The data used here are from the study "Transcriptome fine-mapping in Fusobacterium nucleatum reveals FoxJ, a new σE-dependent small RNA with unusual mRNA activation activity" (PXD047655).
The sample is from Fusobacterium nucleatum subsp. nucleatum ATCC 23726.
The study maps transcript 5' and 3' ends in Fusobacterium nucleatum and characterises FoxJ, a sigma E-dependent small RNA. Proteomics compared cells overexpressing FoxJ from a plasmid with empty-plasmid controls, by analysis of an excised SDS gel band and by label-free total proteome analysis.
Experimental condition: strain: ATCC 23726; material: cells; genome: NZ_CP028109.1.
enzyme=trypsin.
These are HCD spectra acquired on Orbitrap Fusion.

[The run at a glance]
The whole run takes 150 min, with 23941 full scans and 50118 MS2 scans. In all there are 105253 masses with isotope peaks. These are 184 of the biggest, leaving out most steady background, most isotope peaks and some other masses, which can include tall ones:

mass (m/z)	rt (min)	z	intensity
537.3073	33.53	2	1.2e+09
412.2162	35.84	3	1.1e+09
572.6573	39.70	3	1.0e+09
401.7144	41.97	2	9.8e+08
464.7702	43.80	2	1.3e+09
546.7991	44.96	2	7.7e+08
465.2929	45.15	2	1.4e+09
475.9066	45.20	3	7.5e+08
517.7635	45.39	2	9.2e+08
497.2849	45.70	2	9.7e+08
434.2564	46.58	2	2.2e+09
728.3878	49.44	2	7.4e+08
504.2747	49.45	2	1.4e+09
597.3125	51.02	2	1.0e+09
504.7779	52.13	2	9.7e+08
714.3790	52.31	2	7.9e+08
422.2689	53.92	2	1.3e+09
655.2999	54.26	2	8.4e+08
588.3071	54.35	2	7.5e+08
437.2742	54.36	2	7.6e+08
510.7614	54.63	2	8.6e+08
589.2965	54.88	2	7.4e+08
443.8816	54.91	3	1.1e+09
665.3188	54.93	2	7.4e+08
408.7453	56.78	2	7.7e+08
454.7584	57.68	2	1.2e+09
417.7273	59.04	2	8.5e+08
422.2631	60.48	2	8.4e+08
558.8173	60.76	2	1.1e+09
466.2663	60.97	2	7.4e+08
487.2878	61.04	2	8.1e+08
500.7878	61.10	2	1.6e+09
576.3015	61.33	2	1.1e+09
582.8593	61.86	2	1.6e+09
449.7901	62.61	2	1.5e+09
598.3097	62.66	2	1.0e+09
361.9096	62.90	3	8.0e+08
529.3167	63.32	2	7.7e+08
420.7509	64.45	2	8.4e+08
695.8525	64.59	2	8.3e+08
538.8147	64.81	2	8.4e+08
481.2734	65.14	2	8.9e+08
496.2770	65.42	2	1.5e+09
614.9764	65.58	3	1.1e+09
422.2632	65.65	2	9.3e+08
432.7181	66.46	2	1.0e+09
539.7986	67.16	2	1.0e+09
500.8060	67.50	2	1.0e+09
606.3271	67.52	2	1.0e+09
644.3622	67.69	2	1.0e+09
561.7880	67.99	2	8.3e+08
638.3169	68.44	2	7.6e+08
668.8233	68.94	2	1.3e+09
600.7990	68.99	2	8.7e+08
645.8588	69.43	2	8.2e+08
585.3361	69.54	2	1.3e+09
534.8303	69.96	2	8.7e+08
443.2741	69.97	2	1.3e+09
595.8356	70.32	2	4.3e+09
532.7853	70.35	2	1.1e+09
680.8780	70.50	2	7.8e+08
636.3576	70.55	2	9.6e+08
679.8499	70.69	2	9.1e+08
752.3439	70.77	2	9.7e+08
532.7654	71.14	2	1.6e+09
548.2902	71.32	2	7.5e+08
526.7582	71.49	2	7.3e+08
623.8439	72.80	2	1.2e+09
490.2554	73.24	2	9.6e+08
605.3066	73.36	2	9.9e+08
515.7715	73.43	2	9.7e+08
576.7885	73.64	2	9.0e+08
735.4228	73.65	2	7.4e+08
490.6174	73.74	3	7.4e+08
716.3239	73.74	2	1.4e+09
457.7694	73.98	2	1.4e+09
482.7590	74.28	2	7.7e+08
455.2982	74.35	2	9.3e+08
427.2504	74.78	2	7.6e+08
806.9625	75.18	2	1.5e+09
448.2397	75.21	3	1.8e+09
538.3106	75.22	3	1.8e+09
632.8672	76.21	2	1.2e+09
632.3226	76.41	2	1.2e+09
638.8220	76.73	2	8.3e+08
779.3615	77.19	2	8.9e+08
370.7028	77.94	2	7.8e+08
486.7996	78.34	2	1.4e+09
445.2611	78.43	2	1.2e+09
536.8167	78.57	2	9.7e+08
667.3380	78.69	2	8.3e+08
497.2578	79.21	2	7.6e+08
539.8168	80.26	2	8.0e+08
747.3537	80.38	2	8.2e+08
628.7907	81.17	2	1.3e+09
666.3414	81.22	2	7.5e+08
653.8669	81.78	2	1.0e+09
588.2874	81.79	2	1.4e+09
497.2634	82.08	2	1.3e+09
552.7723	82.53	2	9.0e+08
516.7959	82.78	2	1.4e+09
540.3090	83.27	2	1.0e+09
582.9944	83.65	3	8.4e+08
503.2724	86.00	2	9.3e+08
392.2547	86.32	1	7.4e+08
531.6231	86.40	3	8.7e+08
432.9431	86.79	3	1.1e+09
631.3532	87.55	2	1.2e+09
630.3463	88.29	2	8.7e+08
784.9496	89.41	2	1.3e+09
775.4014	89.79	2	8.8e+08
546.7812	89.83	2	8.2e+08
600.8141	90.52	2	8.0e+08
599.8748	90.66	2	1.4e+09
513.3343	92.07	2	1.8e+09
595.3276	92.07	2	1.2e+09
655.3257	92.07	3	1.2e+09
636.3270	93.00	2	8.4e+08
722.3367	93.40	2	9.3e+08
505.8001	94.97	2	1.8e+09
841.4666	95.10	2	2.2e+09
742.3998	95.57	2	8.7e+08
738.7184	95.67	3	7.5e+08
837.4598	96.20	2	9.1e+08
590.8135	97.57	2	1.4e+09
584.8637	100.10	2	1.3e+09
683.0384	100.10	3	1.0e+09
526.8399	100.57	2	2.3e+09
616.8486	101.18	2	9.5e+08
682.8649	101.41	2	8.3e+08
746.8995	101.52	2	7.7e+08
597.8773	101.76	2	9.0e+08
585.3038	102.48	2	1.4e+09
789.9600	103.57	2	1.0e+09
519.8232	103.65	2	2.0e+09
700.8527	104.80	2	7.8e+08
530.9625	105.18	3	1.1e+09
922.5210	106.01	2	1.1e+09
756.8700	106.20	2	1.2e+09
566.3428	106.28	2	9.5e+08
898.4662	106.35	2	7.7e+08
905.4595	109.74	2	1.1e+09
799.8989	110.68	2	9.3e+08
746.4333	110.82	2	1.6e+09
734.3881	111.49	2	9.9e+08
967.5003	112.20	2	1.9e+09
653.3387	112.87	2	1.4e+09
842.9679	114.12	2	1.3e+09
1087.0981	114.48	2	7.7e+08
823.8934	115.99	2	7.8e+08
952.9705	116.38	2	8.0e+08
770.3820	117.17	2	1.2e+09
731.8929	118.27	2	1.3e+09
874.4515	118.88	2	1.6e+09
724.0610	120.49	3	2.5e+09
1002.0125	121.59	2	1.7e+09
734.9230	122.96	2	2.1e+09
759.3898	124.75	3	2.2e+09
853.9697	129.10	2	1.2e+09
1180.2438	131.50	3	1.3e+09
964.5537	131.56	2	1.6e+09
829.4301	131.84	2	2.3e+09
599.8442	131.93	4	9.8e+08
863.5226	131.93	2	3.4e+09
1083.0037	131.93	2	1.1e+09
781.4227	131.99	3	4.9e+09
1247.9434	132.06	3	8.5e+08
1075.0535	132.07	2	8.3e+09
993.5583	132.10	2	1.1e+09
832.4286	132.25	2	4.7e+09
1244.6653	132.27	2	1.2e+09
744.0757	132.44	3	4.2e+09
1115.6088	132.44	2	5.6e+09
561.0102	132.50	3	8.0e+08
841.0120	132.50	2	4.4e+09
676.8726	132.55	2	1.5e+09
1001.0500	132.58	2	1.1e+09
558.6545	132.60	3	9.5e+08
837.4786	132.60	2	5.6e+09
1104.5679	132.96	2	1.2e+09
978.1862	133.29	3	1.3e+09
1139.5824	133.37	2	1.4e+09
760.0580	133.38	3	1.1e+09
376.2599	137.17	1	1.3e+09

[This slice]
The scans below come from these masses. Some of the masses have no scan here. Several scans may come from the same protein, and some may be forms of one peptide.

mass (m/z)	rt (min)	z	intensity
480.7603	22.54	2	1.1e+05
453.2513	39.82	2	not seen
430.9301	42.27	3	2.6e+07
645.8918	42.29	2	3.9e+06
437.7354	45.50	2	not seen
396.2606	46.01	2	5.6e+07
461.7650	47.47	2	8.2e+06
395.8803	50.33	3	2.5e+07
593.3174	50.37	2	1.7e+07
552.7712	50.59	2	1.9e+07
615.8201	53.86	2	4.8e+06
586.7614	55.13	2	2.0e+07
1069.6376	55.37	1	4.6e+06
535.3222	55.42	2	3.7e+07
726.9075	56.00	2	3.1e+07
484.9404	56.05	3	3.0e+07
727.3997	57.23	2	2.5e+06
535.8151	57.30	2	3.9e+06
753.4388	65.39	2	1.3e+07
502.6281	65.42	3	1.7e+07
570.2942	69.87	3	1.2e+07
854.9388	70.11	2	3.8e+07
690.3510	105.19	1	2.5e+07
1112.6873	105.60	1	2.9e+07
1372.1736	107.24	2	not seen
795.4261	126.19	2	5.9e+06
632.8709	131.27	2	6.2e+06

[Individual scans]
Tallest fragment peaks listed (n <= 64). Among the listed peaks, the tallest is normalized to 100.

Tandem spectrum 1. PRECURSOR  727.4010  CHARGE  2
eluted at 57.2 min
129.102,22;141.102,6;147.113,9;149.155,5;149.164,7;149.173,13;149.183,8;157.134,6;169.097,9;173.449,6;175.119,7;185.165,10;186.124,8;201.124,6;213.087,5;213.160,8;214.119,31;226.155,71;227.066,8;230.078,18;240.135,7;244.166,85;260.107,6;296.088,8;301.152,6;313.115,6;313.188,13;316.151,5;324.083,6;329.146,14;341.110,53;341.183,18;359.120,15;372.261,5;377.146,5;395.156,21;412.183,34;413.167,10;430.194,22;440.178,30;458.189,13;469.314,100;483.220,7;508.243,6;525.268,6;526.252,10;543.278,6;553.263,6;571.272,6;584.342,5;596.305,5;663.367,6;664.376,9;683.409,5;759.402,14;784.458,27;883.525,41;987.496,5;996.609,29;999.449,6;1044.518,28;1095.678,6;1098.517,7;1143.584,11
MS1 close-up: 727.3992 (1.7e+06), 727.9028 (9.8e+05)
Peaks accounted for:
129.10  y1-H2O
147.11  y1
185.17  int. VI-CO
186.12  int. NV-CO
201.12  int. VT
213.09  int. DP
213.16  int. VI
214.12  int. NV
226.16  y2-H2O
227.07  b2-H2O
230.08  int. N[Deamidated]N
244.17  y2
316.15  int. TVD
329.15  int. N[Deamidated]NV
341.11  b3-H2O
341.18  int. DPK
359.12  b3
372.26  y3
430.19  a4
440.18  b4-H2O
458.19  b4
469.31  y4
543.28  a5
553.26  b5-H2O
571.27  b5
584.34  y5
683.41  y6
784.46  y7
883.53  y8
996.61  y9
1095.68  y10
Rank 1: EN[Deamidated]NVIVTVDPKPK
Match confidence: uncertain
Competing matches: ENN[Deamidated]VIVTVDPKPK (outside chance)
The fragments leave the site open.
Protein: Bifunctional protein RfaE, domain I (rfaE, D5RFR1)

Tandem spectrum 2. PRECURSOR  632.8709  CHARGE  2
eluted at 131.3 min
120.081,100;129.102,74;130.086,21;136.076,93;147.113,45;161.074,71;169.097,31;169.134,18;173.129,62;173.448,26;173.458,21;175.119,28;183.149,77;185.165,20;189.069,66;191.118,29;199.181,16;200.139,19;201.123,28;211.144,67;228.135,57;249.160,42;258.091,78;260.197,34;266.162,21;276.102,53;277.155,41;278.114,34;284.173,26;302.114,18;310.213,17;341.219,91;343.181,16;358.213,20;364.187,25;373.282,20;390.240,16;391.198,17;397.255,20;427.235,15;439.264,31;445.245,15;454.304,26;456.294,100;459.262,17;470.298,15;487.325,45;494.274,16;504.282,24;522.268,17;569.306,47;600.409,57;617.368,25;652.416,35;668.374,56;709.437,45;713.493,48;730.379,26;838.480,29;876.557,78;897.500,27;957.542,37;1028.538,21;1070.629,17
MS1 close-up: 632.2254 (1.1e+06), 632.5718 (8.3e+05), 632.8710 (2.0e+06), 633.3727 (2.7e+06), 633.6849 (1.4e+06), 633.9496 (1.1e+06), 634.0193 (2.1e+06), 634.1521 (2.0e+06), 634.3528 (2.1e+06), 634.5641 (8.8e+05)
Peaks accounted for:
129.10  y1-H2O
130.09  y1-NH3
136.08  immonium Y
147.11  y1
161.07  a2
189.07  b2
258.09  b3-H2O
260.20  y2
276.10  b3
341.22  int. ILN
364.19  int. SLY
373.28  y3
390.24  int. LYI
454.30  int. ILNL
470.30  y4-NH3
487.33  y4
504.28  int. YILN
600.41  y5
713.49  y6
876.56  y7
Rank 1: GMSLYILNLLK
Match confidence: secure
Protein: Transcriptional regulator, TetR family (HMPREF0397_0169, D5RAD4)

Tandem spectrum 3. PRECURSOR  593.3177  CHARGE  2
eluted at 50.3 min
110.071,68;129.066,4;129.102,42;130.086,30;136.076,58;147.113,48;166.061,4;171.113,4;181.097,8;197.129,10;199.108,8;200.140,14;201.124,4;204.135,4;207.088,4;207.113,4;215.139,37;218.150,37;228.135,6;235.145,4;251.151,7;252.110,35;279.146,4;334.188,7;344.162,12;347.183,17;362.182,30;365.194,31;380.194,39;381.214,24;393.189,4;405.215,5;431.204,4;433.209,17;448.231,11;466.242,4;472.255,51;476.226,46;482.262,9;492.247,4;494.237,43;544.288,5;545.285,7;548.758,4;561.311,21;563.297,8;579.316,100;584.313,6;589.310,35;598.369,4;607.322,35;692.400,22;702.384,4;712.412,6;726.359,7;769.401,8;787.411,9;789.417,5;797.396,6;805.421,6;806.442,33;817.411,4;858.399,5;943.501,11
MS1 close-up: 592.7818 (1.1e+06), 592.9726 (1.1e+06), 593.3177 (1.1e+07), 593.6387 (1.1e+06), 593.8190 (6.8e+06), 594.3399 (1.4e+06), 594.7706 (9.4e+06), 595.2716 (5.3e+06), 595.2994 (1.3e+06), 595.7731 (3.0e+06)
Peaks accounted for:
110.07  immonium H
129.10  y1-H2O
130.09  y1-NH3
136.08  immonium Y
147.11  y1
171.11  int. PT-CO
181.10  int. PT-H2O
199.11  int. PT
200.14  y2-H2O
201.12  y2-NH3
215.14  a2
218.15  y2
228.14  int. NI
251.15  int. IH
252.11  int. HN
362.18  b3-H2O
365.19  int. IHN
380.19  b3
381.21  y3
433.21  int. PTYA
466.24  a4
472.26  y8^2+
476.23  b4-H2O
482.26  y4
494.24  b4
579.32  y5
584.31  p-H2O^2+
589.31  b5-H2O
607.32  b5
692.40  y6
787.41  b7-H2O
789.42  y7-NH3
805.42  b7
806.44  y7
943.50  y8
Rank 1: EIHNIPTYAK
Match confidence: secure
Protein: Bifunctional protein RfaE, domain I (rfaE, D5RFR1)

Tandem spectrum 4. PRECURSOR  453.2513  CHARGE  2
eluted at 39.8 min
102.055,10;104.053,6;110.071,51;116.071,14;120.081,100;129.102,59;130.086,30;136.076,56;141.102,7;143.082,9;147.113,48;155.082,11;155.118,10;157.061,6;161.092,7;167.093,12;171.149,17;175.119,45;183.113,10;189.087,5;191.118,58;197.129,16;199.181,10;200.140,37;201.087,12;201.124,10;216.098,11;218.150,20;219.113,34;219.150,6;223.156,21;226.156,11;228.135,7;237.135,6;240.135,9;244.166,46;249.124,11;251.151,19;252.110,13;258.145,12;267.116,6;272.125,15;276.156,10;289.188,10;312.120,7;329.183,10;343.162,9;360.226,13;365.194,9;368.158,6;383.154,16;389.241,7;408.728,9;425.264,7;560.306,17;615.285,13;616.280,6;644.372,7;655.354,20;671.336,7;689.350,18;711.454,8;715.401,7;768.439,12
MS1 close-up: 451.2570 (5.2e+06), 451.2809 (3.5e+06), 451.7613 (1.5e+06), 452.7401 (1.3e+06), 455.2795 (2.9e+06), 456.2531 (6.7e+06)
Peaks accounted for:
102.06  immonium E
129.10  y1-H2O
130.09  y1-NH3
147.11  y1
161.09  a2
189.09  b2
258.15  y2-H2O
272.13  b3-H2O
276.16  y2
389.24  y3
Rank 1: STTNIIEK
Match confidence: probable
Protein: D-glycero-beta-D-manno-heptose 1-phosphate adenylyltransferase (rfaE2, A0A3P1VU69)
Likely co-fragmented peptide: AFEAEAAAK [z=2] - y2 218.15, b2 219.11, y3 289.19, y4 360.23, y6 560.31, y7 689.35

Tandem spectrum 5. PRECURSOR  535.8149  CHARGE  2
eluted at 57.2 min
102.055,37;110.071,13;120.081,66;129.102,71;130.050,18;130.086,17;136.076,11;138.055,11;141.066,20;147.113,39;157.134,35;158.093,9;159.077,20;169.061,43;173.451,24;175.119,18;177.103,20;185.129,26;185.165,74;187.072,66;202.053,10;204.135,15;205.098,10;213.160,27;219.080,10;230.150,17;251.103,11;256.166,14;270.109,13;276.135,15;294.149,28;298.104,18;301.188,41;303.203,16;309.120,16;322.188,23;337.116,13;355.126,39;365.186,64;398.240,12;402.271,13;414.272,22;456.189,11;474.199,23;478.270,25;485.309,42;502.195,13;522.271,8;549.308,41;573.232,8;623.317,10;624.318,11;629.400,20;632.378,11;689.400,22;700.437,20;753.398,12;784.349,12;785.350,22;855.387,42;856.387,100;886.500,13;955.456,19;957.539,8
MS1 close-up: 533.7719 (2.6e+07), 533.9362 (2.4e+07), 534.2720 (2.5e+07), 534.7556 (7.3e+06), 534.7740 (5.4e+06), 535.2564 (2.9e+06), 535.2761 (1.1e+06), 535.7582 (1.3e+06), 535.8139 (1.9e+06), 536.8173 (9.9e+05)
Peaks accounted for:
129.10  y1-H2O
130.09  y1-NH3
147.11  y1
157.13  a2
185.13  b2
204.14  y2
303.20  y3
402.27  y4
629.40  y7
700.44  y8
886.50  y10
957.54  y11
Rank 1: IAN[Deamidated]AAGGIVVGK
Match confidence: probable
Protein: Bifunctional protein RfaE, domain I (rfaE, D5RFR1)

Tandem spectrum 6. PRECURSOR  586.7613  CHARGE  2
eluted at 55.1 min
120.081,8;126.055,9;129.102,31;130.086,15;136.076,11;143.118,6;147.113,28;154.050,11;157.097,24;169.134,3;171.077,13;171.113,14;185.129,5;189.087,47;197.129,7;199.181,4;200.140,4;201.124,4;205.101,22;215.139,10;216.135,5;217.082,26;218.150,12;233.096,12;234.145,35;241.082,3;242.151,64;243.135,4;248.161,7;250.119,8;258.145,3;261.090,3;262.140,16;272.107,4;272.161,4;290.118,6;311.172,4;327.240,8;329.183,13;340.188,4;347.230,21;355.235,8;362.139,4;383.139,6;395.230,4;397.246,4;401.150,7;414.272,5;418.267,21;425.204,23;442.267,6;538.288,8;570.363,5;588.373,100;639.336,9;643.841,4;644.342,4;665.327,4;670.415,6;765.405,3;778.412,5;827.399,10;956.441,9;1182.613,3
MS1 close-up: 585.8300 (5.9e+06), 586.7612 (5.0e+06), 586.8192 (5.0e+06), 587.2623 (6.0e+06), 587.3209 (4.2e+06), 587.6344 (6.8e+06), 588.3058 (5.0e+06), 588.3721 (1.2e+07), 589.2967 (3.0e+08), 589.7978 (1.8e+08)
Peaks accounted for:
129.10  y1-H2O
130.09  y1-NH3
136.08  immonium Y
147.11  y1
189.09  a2
217.08  b2
262.14  y2
272.11  int. GMT-H2O
290.12  int. GMT
425.20  y3
538.29  y4
639.34  y5
827.40  y7
956.44  y8
Rank 1: SEEGMTLYDK
Match confidence: secure
Protein: Bifunctional protein RfaE, domain I (rfaE, D5RFR1)

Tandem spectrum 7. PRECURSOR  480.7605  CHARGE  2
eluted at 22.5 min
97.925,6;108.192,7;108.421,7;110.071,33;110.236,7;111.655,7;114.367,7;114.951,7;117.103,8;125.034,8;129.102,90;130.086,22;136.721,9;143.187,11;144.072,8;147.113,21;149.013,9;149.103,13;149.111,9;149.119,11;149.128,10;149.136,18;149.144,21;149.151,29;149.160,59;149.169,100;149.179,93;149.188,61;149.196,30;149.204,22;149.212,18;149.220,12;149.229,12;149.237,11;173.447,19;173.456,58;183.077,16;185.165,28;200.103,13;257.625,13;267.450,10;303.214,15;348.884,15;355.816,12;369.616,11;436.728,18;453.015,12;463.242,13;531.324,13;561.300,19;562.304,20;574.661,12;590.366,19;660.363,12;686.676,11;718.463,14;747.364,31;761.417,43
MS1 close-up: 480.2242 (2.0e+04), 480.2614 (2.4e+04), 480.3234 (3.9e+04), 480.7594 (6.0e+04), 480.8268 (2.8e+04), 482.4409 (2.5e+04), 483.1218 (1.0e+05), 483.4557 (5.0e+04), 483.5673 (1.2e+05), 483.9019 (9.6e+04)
Peaks accounted for:
129.10  y1-H2O
130.09  y1-NH3
147.11  y1
183.08  b2-NH3
200.10  b2
303.21  y2
436.73  y7-NH3^2+
531.32  y4
660.36  y5
761.42  y6
Rank 1: AQTELDRK
Match confidence: probable
Protein: Nicotinate-nucleotide--dimethylbenzimidazole phosphoribosyltransferase (cobT, Q8RF14)

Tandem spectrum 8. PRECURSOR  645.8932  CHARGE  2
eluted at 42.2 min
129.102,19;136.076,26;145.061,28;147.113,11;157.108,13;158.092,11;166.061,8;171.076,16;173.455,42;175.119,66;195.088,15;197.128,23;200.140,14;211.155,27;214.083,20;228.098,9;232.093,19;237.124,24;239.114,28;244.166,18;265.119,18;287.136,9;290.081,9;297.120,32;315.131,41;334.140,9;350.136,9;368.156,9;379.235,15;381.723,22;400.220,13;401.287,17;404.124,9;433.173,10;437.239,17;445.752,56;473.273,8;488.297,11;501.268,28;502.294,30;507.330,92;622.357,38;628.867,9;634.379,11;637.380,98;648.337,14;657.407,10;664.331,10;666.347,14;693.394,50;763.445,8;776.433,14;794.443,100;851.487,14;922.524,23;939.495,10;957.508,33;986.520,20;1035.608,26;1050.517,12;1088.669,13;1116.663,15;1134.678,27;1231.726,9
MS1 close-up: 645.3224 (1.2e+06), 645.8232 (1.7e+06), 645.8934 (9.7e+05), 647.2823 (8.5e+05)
Peaks accounted for:
157.11  y1-H2O
158.09  y1-NH3
175.12  y1
381.72  b7^2+
401.29  y3
437.24  b8-NH3^2+
445.75  b8^2+
502.29  b9^2+
634.38  b6
637.38  p-NH3^2+
657.41  y5
851.49  y7
922.52  y8
1035.61  y9
1088.67  a10
1116.66  b10
1134.68  y10
Rank 1: RVIAGHQQLLR
Match confidence: secure
Protein: Bifunctional protein RfaE, domain I (rfaE, D5RFR1)

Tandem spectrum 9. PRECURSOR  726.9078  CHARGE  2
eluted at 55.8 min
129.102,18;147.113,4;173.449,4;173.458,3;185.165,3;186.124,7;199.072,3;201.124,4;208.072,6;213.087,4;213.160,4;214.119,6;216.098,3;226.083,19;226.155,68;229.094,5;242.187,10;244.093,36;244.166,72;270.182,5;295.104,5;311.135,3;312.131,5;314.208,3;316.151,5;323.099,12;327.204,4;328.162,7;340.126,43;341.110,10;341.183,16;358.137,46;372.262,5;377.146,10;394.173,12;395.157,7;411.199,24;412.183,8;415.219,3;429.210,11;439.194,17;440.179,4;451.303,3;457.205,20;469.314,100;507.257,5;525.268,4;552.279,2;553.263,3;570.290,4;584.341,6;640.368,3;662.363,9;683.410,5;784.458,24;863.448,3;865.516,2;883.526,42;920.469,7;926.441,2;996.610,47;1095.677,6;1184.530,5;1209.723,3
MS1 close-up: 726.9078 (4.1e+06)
Peaks accounted for:
129.10  y1-H2O
147.11  y1
185.17  int. VI-CO
186.12  int. NV-CO
201.12  int. VT
213.09  int. DP
213.16  int. VI
214.12  int. NV
216.10  a2
226.08  b2-H2O
226.16  y2-H2O
229.09  int. NN
244.09  b2
244.17  y2
314.21  int. IVT
316.15  int. TVD
327.20  int. NVI
328.16  int. NNV
340.13  b3-H2O
341.11  b3-NH3
341.18  int. DPK
358.14  b3
372.26  y3
415.22  int. VTVD
429.21  a4
439.19  b4-H2O
440.18  b4-NH3
451.30  y4-H2O
457.21  b4
469.31  y4
552.28  b5-H2O
553.26  b5-NH3
570.29  b5
584.34  y5
683.41  y6
784.46  y7
865.52  y8-H2O
883.53  y8
996.61  y9
1095.68  y10
1209.72  y11
Rank 1: ENNVIVTVDPKPK
Match confidence: secure
Protein: Bifunctional protein RfaE, domain I (rfaE, D5RFR1)

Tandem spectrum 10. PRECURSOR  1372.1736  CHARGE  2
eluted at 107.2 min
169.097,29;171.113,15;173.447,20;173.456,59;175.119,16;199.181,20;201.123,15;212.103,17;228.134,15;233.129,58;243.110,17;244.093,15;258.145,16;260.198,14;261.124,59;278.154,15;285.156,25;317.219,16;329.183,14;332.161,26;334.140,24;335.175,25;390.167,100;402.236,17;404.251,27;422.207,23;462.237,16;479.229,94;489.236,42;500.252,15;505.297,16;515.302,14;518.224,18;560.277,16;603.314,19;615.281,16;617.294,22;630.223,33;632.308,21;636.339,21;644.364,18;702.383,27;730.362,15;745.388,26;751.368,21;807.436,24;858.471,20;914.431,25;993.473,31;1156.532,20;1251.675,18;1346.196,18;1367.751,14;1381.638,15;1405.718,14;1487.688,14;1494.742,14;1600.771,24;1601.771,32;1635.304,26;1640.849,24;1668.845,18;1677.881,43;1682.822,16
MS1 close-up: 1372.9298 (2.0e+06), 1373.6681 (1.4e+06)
Peaks accounted for: no assignments
Rank 1: no reliable match

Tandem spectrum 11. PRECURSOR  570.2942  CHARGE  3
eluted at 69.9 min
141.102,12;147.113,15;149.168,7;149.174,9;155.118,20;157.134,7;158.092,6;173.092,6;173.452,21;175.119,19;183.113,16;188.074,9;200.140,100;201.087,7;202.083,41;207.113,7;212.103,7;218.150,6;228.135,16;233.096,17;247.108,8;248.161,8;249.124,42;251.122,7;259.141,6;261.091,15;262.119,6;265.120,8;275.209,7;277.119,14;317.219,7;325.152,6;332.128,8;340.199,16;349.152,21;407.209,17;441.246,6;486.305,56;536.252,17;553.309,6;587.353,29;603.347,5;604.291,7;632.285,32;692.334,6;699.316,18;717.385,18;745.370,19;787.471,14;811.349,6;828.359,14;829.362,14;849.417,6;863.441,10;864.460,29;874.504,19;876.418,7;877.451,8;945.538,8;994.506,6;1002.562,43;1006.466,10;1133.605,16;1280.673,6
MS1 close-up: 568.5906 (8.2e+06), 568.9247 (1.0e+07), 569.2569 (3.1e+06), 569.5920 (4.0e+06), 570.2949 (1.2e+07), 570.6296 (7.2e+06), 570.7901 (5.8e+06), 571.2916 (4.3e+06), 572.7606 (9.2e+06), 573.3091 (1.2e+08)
Peaks accounted for:
147.11  y1
200.14  a2
228.14  b2
275.21  y2
340.20  int. PNK
349.15  int. SNF
441.25  int. TPNK
486.31  y4
587.35  y5
787.47  y7
874.50  y8
945.54  y9
1002.56  y10
1133.61  y11
1280.67  y12
Rank 1: NISNFMGASSITPNKK
Match confidence: secure
Protein: Bifunctional protein RfaE, domain I (rfaE, D5RFR1)

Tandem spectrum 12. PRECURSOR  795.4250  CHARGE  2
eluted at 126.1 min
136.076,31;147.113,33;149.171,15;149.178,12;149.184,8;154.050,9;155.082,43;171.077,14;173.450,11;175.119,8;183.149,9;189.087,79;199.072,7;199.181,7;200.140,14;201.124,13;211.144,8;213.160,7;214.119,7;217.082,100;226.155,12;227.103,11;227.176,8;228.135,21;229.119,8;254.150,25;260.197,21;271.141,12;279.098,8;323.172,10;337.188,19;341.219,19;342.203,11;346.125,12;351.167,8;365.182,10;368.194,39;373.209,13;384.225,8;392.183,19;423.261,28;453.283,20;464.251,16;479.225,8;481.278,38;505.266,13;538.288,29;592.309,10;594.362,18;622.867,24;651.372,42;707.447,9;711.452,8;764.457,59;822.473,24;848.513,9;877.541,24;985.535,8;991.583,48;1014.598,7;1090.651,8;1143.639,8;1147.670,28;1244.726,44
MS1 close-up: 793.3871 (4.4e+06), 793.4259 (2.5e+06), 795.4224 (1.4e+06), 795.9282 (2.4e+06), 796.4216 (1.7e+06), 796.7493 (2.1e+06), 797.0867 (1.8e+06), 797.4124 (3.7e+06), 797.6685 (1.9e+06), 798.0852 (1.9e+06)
Peaks accounted for:
136.08  immonium Y
147.11  y1
155.08  int. PG
189.09  a2
199.07  b2-H2O
199.18  int. II-CO
200.14  int. NI-CO
201.12  int. LD-CO
214.12  int. VN
217.08  b2
227.10  int. EP
227.18  int. II
228.14  int. NI
229.12  int. LD
254.15  int. PGV
260.20  y2
271.14  int. GVN
279.10  int. DY
341.22  int. NII
342.20  int. ILD
346.13  b3
368.19  int. PGVN
384.23  int. GVNI
392.18  int. LDY
423.26  y3
481.28  int. PGVNI
505.27  int. ILDY
538.29  y4
594.36  int. PGVNII
622.87  y11^2+
651.37  y5
764.46  y6
877.54  y7
991.58  y8
1090.65  y9
1147.67  y10
1244.73  y11
Rank 1: SEEPGVNIILDYLK
Match confidence: secure
Protein: Nicotinate-nucleotide--dimethylbenzimidazole phosphoribosyltransferase (cobT, Q8RF14)

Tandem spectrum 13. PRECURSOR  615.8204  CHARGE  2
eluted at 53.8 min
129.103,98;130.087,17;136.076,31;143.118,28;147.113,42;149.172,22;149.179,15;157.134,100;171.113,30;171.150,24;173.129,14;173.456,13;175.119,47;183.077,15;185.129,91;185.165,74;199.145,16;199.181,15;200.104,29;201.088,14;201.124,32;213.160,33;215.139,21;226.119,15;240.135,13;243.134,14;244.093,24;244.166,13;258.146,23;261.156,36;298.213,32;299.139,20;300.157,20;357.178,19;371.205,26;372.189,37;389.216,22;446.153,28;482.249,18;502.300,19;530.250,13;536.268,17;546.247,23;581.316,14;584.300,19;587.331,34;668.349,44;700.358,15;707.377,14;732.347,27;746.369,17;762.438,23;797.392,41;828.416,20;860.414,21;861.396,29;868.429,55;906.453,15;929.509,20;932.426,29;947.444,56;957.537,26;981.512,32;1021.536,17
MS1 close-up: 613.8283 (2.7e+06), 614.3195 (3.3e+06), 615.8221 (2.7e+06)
Peaks accounted for:
129.10  y1-H2O
130.09  y1-NH3
143.12  a2
147.11  y1
171.11  b2
261.16  y2
371.21  y3-H2O
372.19  y3-NH3
389.22  y3
502.30  y4
746.37  y6
860.41  y7
947.44  y8
Rank 1: LGISNEDIQNK
Match confidence: secure
Protein: Transcriptional regulator, TetR family (HMPREF0397_0169, D5RAD4)
Likely co-fragmented peptide: AILAESVSM[Oxidation]HR [z=2] - y1 175.12, b2 185.13, b3 298.21, y4 546.25, y6 732.35, y7 861.40, y8 932.43

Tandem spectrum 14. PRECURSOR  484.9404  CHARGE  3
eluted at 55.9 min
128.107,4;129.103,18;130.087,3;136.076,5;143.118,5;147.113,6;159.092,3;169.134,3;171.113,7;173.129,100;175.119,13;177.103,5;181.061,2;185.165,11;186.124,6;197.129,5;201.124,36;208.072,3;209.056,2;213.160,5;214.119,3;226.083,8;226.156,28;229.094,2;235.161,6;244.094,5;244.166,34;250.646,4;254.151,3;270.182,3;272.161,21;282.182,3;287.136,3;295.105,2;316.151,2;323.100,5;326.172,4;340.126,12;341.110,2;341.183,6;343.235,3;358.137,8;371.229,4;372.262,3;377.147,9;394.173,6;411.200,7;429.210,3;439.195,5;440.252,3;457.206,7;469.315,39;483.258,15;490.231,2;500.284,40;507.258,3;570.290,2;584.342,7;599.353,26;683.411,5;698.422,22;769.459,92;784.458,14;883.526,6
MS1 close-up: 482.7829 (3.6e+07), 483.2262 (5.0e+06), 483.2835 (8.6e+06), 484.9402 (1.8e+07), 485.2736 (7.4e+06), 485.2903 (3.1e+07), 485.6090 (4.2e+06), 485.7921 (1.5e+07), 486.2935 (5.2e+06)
The same neutral mass as scan 9, in a different charge state and at about the same time. Shared peaks include that scan's y1, y2, y3, y4, y5, y6, y7 and y8.
Peaks accounted for:
129.10  y1-H2O
130.09  y1-NH3
147.11  y1
226.08  b2-H2O
226.16  y2-H2O
235.16  y4^2+
244.09  b2
244.17  y2
316.15  int. TVD
340.13  b3-H2O
341.11  b3-NH3
341.18  int. DPK
358.14  b3
372.26  y3
429.21  a4
439.20  b4-H2O
440.25  int. VDPK
457.21  b4
469.32  y4
570.29  b5
584.34  y5
683.41  y6
784.46  y7
883.53  y8
Rank 1: ENNVIVTVDPKPK
Match confidence: secure
Protein: Bifunctional protein RfaE, domain I (rfaE, D5RFR1)
Likely co-fragmented peptide: TVAVVPVER [z=2] - y1 175.12, b2 201.12, b3 272.16, b4 371.23, y4 500.28, y5 599.35, y6 698.42, y7 769.46

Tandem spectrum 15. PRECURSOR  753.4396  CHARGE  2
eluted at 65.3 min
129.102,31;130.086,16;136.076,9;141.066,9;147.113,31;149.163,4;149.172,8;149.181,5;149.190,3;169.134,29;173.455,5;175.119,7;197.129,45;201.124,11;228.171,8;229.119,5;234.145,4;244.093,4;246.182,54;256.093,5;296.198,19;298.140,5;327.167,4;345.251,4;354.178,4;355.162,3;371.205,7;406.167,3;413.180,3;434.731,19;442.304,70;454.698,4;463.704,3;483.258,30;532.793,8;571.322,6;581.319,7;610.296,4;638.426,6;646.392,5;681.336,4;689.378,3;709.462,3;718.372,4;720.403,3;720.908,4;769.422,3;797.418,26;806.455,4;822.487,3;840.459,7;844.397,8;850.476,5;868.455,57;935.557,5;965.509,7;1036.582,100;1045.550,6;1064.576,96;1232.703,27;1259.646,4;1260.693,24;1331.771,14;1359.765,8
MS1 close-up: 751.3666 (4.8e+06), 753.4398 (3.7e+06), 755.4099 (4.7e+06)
Peaks accounted for:
129.10  y1-H2O
130.09  y1-NH3
147.11  y1
169.13  int. PV-CO
197.13  int. PV
201.12  int. IS
228.17  y2-H2O
246.18  y2
296.20  int. VPV
298.14  int. PEA
345.25  y3
354.18  b3-NH3
371.21  b3
434.73  b8^2+
442.30  y4
483.26  b9^2+
532.79  b10^2+
571.32  b5
581.32  b11^2+
638.43  y6
646.39  y12^2+
709.46  y7
769.42  a7
797.42  b7
840.46  a8
868.46  b8
935.56  y9
965.51  b9
1036.58  a10
1064.58  b10
1232.70  a12
1260.69  b12
1331.77  a13
1359.77  b13
Rank 1: VDRISPEAPVPVVK
Match confidence: secure
Protein: Bifunctional protein RfaE, domain I (rfaE, D5RFR1)

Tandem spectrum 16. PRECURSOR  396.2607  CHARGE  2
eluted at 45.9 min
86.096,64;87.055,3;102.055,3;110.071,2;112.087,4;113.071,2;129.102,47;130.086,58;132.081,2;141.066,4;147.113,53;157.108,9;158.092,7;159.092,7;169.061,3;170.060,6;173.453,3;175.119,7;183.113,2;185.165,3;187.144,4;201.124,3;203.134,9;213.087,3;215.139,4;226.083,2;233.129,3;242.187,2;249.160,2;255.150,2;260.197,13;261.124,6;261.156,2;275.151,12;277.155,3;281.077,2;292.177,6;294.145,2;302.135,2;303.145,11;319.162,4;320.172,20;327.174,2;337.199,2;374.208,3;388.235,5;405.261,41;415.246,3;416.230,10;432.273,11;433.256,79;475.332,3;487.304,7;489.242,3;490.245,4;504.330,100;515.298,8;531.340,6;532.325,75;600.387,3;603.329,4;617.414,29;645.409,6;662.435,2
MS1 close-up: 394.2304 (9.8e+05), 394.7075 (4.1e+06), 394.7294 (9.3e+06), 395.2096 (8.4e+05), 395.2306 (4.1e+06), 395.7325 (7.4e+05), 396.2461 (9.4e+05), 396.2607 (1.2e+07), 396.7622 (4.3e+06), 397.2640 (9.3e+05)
Peaks accounted for:
86.10  immonium L/I
129.10  y1-H2O
130.09  y1-NH3
147.11  y1
183.11  b2-NH3
242.19  y2-H2O
260.20  y2
504.33  a5
515.30  b5-NH3
532.33  b5
617.41  a6
645.41  b6
Rank 1: KAFKGLK
Match confidence: outside chance
Protein: CvpA family protein (cvpA, D5RAD2), if the peptide is right

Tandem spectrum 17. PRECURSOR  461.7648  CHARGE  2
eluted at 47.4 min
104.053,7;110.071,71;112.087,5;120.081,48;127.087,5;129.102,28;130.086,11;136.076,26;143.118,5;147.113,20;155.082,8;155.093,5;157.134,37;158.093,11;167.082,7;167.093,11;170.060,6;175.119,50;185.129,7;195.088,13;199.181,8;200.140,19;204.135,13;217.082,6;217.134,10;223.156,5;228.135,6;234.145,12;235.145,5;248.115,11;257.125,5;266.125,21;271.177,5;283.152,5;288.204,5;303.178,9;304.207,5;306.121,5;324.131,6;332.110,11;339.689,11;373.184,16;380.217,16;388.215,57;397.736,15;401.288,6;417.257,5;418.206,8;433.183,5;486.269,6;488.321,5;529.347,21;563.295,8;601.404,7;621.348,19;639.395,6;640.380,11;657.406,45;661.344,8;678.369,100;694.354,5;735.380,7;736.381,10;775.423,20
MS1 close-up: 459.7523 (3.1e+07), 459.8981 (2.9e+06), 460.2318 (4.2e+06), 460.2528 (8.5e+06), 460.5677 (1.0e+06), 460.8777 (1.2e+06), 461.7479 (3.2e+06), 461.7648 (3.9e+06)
Relative to scan 8, the neutral mass is about 368.26 Da lighter. The peaks in common include scan 8's y1, y3 and y5. Moved by the same mass: that scan's b6 to 266.13 (b3 here).
Peaks accounted for:
110.07  immonium H
112.09  immonium R-NH3
158.09  y1-NH3
175.12  y1
248.12  b3-H2O
266.13  b3
271.18  y2-NH3
288.20  y2
397.74  y6^2+
401.29  y3
529.35  y4
640.38  y5-NH3
657.41  y5
Rank 1: AGHQQLLR
Match confidence: secure
Protein: Bifunctional protein RfaE, domain I (rfaE, D5RFR1)

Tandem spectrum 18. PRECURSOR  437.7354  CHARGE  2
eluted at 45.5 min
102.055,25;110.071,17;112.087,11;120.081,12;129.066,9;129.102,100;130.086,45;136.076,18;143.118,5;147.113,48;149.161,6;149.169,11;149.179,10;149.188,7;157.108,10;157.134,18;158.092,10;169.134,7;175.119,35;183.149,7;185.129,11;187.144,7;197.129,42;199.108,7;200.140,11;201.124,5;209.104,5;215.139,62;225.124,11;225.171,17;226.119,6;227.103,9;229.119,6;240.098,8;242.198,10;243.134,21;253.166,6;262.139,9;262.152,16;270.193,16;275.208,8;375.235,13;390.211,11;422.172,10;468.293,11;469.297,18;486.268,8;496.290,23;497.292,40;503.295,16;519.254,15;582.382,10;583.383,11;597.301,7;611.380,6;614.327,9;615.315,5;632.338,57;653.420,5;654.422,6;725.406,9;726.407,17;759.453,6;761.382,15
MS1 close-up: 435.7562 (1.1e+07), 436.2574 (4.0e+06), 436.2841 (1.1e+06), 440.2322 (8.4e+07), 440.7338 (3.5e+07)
Peaks accounted for:
102.06  a1
112.09  immonium R-NH3
157.11  y1-H2O
158.09  y1-NH3
175.12  y1
215.14  a2
225.12  b2-H2O
243.13  b2
262.15  y2
375.24  y3
486.27  y4-NH3
503.30  y4
614.33  y5-H2O
615.32  y5-NH3
632.34  y5
Rank 1: ELEQLSR
Match confidence: probable
Protein: Glutamate dehydrogenase (gluD, D5RE87)

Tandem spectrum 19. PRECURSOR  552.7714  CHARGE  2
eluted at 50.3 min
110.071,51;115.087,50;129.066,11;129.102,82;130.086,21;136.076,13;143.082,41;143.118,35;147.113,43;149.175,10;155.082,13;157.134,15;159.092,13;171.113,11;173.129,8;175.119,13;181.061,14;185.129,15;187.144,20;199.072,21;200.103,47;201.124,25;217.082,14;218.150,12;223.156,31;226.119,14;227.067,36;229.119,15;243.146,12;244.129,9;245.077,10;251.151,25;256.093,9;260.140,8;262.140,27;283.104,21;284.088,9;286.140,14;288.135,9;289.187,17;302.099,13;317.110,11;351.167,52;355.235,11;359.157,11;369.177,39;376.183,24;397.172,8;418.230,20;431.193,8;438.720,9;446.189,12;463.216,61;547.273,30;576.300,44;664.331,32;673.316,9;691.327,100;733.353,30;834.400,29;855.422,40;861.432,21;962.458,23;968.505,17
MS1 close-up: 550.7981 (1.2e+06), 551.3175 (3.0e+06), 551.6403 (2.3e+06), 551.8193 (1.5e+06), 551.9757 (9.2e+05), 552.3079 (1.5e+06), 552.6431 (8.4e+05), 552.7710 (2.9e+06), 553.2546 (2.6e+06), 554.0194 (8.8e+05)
Peaks accounted for:
115.09  a2
129.10  y1-H2O
130.09  y1-NH3
143.08  b2
147.11  y1
159.09  immonium W
200.10  b3
201.12  y2-NH3
218.15  y2
289.19  y3
418.23  y4
547.27  y5
733.35  y6
834.40  y7
962.46  y9
Rank 1: AAGATWEEAAK
Match confidence: secure
Protein: Bifunctional protein RfaE, domain I (rfaE, D5RFR1)

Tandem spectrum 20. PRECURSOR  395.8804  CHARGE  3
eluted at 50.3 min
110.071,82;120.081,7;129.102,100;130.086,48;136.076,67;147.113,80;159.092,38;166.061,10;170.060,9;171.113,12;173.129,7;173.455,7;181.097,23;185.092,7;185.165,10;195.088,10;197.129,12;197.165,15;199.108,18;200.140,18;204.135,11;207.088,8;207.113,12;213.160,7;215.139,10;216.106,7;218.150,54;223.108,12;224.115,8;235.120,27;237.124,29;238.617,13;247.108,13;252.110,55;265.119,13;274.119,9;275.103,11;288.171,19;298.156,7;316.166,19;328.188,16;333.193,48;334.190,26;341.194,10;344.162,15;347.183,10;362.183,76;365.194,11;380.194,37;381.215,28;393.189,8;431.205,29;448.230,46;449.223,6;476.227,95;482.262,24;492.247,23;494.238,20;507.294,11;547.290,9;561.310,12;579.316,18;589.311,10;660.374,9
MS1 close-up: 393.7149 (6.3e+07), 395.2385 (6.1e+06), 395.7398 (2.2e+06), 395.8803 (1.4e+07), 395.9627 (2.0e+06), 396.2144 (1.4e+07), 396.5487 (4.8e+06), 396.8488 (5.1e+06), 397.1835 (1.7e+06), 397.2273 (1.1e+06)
The same neutral mass as scan 3, in a different charge state and at about the same time. Shared peaks include scan 3's b3, b4, y1, y2, y3, y4 and y5.
Peaks accounted for:
110.07  immonium H
129.10  y1-H2O
130.09  y1-NH3
136.08  immonium Y
147.11  y1
171.11  int. PT-CO
181.10  int. PT-H2O
199.11  int. PT
200.14  y2-H2O
215.14  a2
218.15  y2
224.12  int. HN-CO
237.12  int. TY-CO
238.62  b4-H2O^2+
247.11  int. TY-H2O
252.11  int. HN
265.12  int. TY
362.18  b3-H2O
365.19  int. IHN
380.19  b3
381.22  y3
476.23  b4-H2O
482.26  y4
494.24  b4
561.31  y5-H2O
579.32  y5
589.31  b5-H2O
Rank 1: EIHNIPTYAK
Match confidence: secure
Protein: Bifunctional protein RfaE, domain I (rfaE, D5RFR1)

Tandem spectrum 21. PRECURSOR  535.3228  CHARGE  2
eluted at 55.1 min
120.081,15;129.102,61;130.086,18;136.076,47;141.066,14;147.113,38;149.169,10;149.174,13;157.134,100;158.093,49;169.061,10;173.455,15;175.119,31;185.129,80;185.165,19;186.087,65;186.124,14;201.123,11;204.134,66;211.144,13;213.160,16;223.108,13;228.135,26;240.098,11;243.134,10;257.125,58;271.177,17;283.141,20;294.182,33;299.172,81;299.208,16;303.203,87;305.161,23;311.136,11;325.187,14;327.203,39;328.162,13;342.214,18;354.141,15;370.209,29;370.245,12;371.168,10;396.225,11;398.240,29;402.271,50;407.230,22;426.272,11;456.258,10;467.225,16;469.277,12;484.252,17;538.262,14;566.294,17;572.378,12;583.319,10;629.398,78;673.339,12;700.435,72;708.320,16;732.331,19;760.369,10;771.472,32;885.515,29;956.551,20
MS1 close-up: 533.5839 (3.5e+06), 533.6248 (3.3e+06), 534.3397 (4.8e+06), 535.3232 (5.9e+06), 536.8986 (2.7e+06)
Relative to scan 5, this peptide measures about 0.98 Da lighter. Recurring here: that scan's b2, y1, y2, y3, y4, y7 and y8. Shifted by that mass: that scan's y10 to 885.52, y11 to 956.55.
Peaks accounted for:
129.10  y1-H2O
130.09  y1-NH3
147.11  y1
157.13  a2
158.09  int. AN-CO
185.13  b2
185.17  int. IV-CO
186.09  int. AN
186.12  y2-H2O
204.13  y2
213.16  int. IV
228.14  int. GGI
257.13  int. ANA
271.18  a3
299.17  b3
303.20  y3
327.20  int. GGIV
328.16  int. ANAA
342.21  a4
370.21  b4
402.27  y4
538.26  b7-NH3
572.38  y6
629.40  y7
700.44  y8
771.47  y9
885.52  y10
956.55  y11
Rank 1: IANAAGGIVVGK
Match confidence: secure
Protein: Bifunctional protein RfaE, domain I (rfaE, D5RFR1)

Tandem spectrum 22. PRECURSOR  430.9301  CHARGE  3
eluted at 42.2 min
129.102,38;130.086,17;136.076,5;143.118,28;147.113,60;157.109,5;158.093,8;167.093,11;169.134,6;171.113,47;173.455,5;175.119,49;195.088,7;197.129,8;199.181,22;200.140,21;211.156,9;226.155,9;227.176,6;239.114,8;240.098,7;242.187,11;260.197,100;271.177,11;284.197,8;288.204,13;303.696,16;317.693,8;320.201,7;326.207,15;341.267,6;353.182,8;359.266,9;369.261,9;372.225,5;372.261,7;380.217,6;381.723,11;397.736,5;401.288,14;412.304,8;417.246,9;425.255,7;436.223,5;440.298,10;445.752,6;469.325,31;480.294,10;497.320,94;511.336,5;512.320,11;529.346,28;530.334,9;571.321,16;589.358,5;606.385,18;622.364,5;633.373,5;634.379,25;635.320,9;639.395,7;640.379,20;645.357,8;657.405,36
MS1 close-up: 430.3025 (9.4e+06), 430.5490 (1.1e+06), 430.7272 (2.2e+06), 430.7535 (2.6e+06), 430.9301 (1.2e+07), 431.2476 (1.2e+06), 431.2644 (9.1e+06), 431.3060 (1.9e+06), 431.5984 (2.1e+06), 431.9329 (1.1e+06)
The same neutral mass as scan 8, in a different charge state and at about the same time. Shared peaks include that scan's b6, b7^2+, b8^2+, y1, y3 and y5.
Peaks accounted for:
157.11  y1-H2O
158.09  y1-NH3
175.12  y1
271.18  y2-NH3
284.20  int. VIA
288.20  y2
317.69  b6^2+
341.27  a3
369.26  b3
381.72  b7^2+
397.74  y6^2+
401.29  y3
412.30  a4
425.26  p-NH3^3+
440.30  b4
445.75  b8^2+
469.33  a5
480.29  b5-NH3
497.32  b5
511.34  y4-H2O
512.32  y4-NH3
529.35  y4
606.39  a6
634.38  b6
640.38  y5-NH3
657.41  y5
Rank 1: RVIAGHQQLLR
Match confidence: secure
Protein: Bifunctional protein RfaE, domain I (rfaE, D5RFR1)

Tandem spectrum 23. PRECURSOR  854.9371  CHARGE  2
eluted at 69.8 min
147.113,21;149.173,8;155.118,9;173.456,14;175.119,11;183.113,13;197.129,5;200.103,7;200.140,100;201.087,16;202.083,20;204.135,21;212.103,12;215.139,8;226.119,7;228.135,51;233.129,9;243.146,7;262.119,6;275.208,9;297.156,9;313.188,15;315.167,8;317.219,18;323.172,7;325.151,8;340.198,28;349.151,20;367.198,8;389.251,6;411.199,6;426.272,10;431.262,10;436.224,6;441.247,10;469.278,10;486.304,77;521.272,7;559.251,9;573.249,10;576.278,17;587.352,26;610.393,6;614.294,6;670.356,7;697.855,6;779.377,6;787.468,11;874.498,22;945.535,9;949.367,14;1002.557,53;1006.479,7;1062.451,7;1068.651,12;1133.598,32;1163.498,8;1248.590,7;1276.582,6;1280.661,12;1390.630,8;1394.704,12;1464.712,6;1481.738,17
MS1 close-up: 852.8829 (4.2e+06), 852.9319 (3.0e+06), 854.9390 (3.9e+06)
The same neutral mass as scan 11, in a different charge state and at about the same time. Recurring here: that scan's y4, y5, y7, y8, y9, y10, y11 and y12.
Peaks accounted for:
147.11  y1
197.13  int. IT-H2O
200.14  a2
202.08  int. SN
212.10  int. PN
215.14  int. IT
228.14  b2
243.15  int. NK
262.12  int. NF
275.21  y2
297.16  b3-H2O
315.17  b3
340.20  int. PNK
349.15  int. SNF
389.25  y3
411.20  b4-H2O
441.25  int. TPNK
469.28  y4-NH3
486.30  y4
559.25  b5-NH3
576.28  b5
587.35  y5
697.86  y13^2+
787.47  y7
874.50  y8
945.54  y9
1002.56  y10
1133.60  y11
1280.66  y12
1394.70  y13
1464.71  y14-NH3
1481.74  y14
Rank 1: NISNFMGASSITPNKK
Match confidence: secure
Protein: Bifunctional protein RfaE, domain I (rfaE, D5RFR1)

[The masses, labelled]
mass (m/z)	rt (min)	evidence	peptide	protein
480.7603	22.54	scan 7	AQTELDRK	cobT
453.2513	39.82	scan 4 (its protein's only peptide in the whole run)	STTNIIEK	rfaE2 (rests on one peptide)
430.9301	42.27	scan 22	RVIAGHQQLLR	rfaE
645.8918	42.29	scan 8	RVIAGHQQLLR	rfaE
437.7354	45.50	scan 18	ELEQLSR	gluD
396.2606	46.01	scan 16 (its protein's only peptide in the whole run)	KAFKGLK (only a guess)	cvpA, if the peptide is right (rests on one peptide)
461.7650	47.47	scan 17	AGHQQLLR	rfaE
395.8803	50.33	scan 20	EIHNIPTYAK	rfaE
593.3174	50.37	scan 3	EIHNIPTYAK	rfaE
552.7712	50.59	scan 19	AAGATWEEAAK	rfaE
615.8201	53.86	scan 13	LGISNEDIQNK	Transcriptional regulator, TetR family (D5RAD4)
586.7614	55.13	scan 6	SEEGMTLYDK	rfaE
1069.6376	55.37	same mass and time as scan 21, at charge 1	IANAAGGIVVGK	rfaE
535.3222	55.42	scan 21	IANAAGGIVVGK	rfaE
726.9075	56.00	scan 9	ENNVIVTVDPKPK	rfaE
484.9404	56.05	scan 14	ENNVIVTVDPKPK	rfaE
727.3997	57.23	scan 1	EN[Deamidated]NVIVTVDPKPK (site uncertain)	rfaE
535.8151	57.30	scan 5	IAN[Deamidated]AAGGIVVGK	rfaE
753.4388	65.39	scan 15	VDRISPEAPVPVVK	rfaE
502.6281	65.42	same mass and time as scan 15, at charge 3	VDRISPEAPVPVVK	rfaE
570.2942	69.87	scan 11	NISNFMGASSITPNKK	rfaE
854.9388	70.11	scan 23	NISNFMGASSITPNKK	rfaE
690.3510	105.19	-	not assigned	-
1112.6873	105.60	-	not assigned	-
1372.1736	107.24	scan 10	not assigned	-
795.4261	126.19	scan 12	SEEPGVNIILDYLK	cobT
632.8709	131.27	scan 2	GMSLYILNLLK	Transcriptional regulator, TetR family (D5RAD4)

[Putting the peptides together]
- Scans 1, 3, 5, 6, 8, 9, 11, 14, 15, 17, 19, 20, 21, 22 and 23: 9 peptides of Bifunctional protein RfaE, domain I (rfaE, D5RFR1). These scans cover residues 30-43, 109-119, 174-202, 237-256 and 277-299 of its 326 residues.
- Scans 2 and 13: 2 peptides of Transcriptional regulator, TetR family (HMPREF0397_0169, D5RAD4). These scans cover residues 59-69 and 143-153 of its 203 residues.
- Scans 7 and 12: 2 peptides of Nicotinate-nucleotide--dimethylbenzimidazole phosphoribosyltransferase (cobT, Q8RF14). These scans cover residues 25-32 and 295-308 of its 354 residues.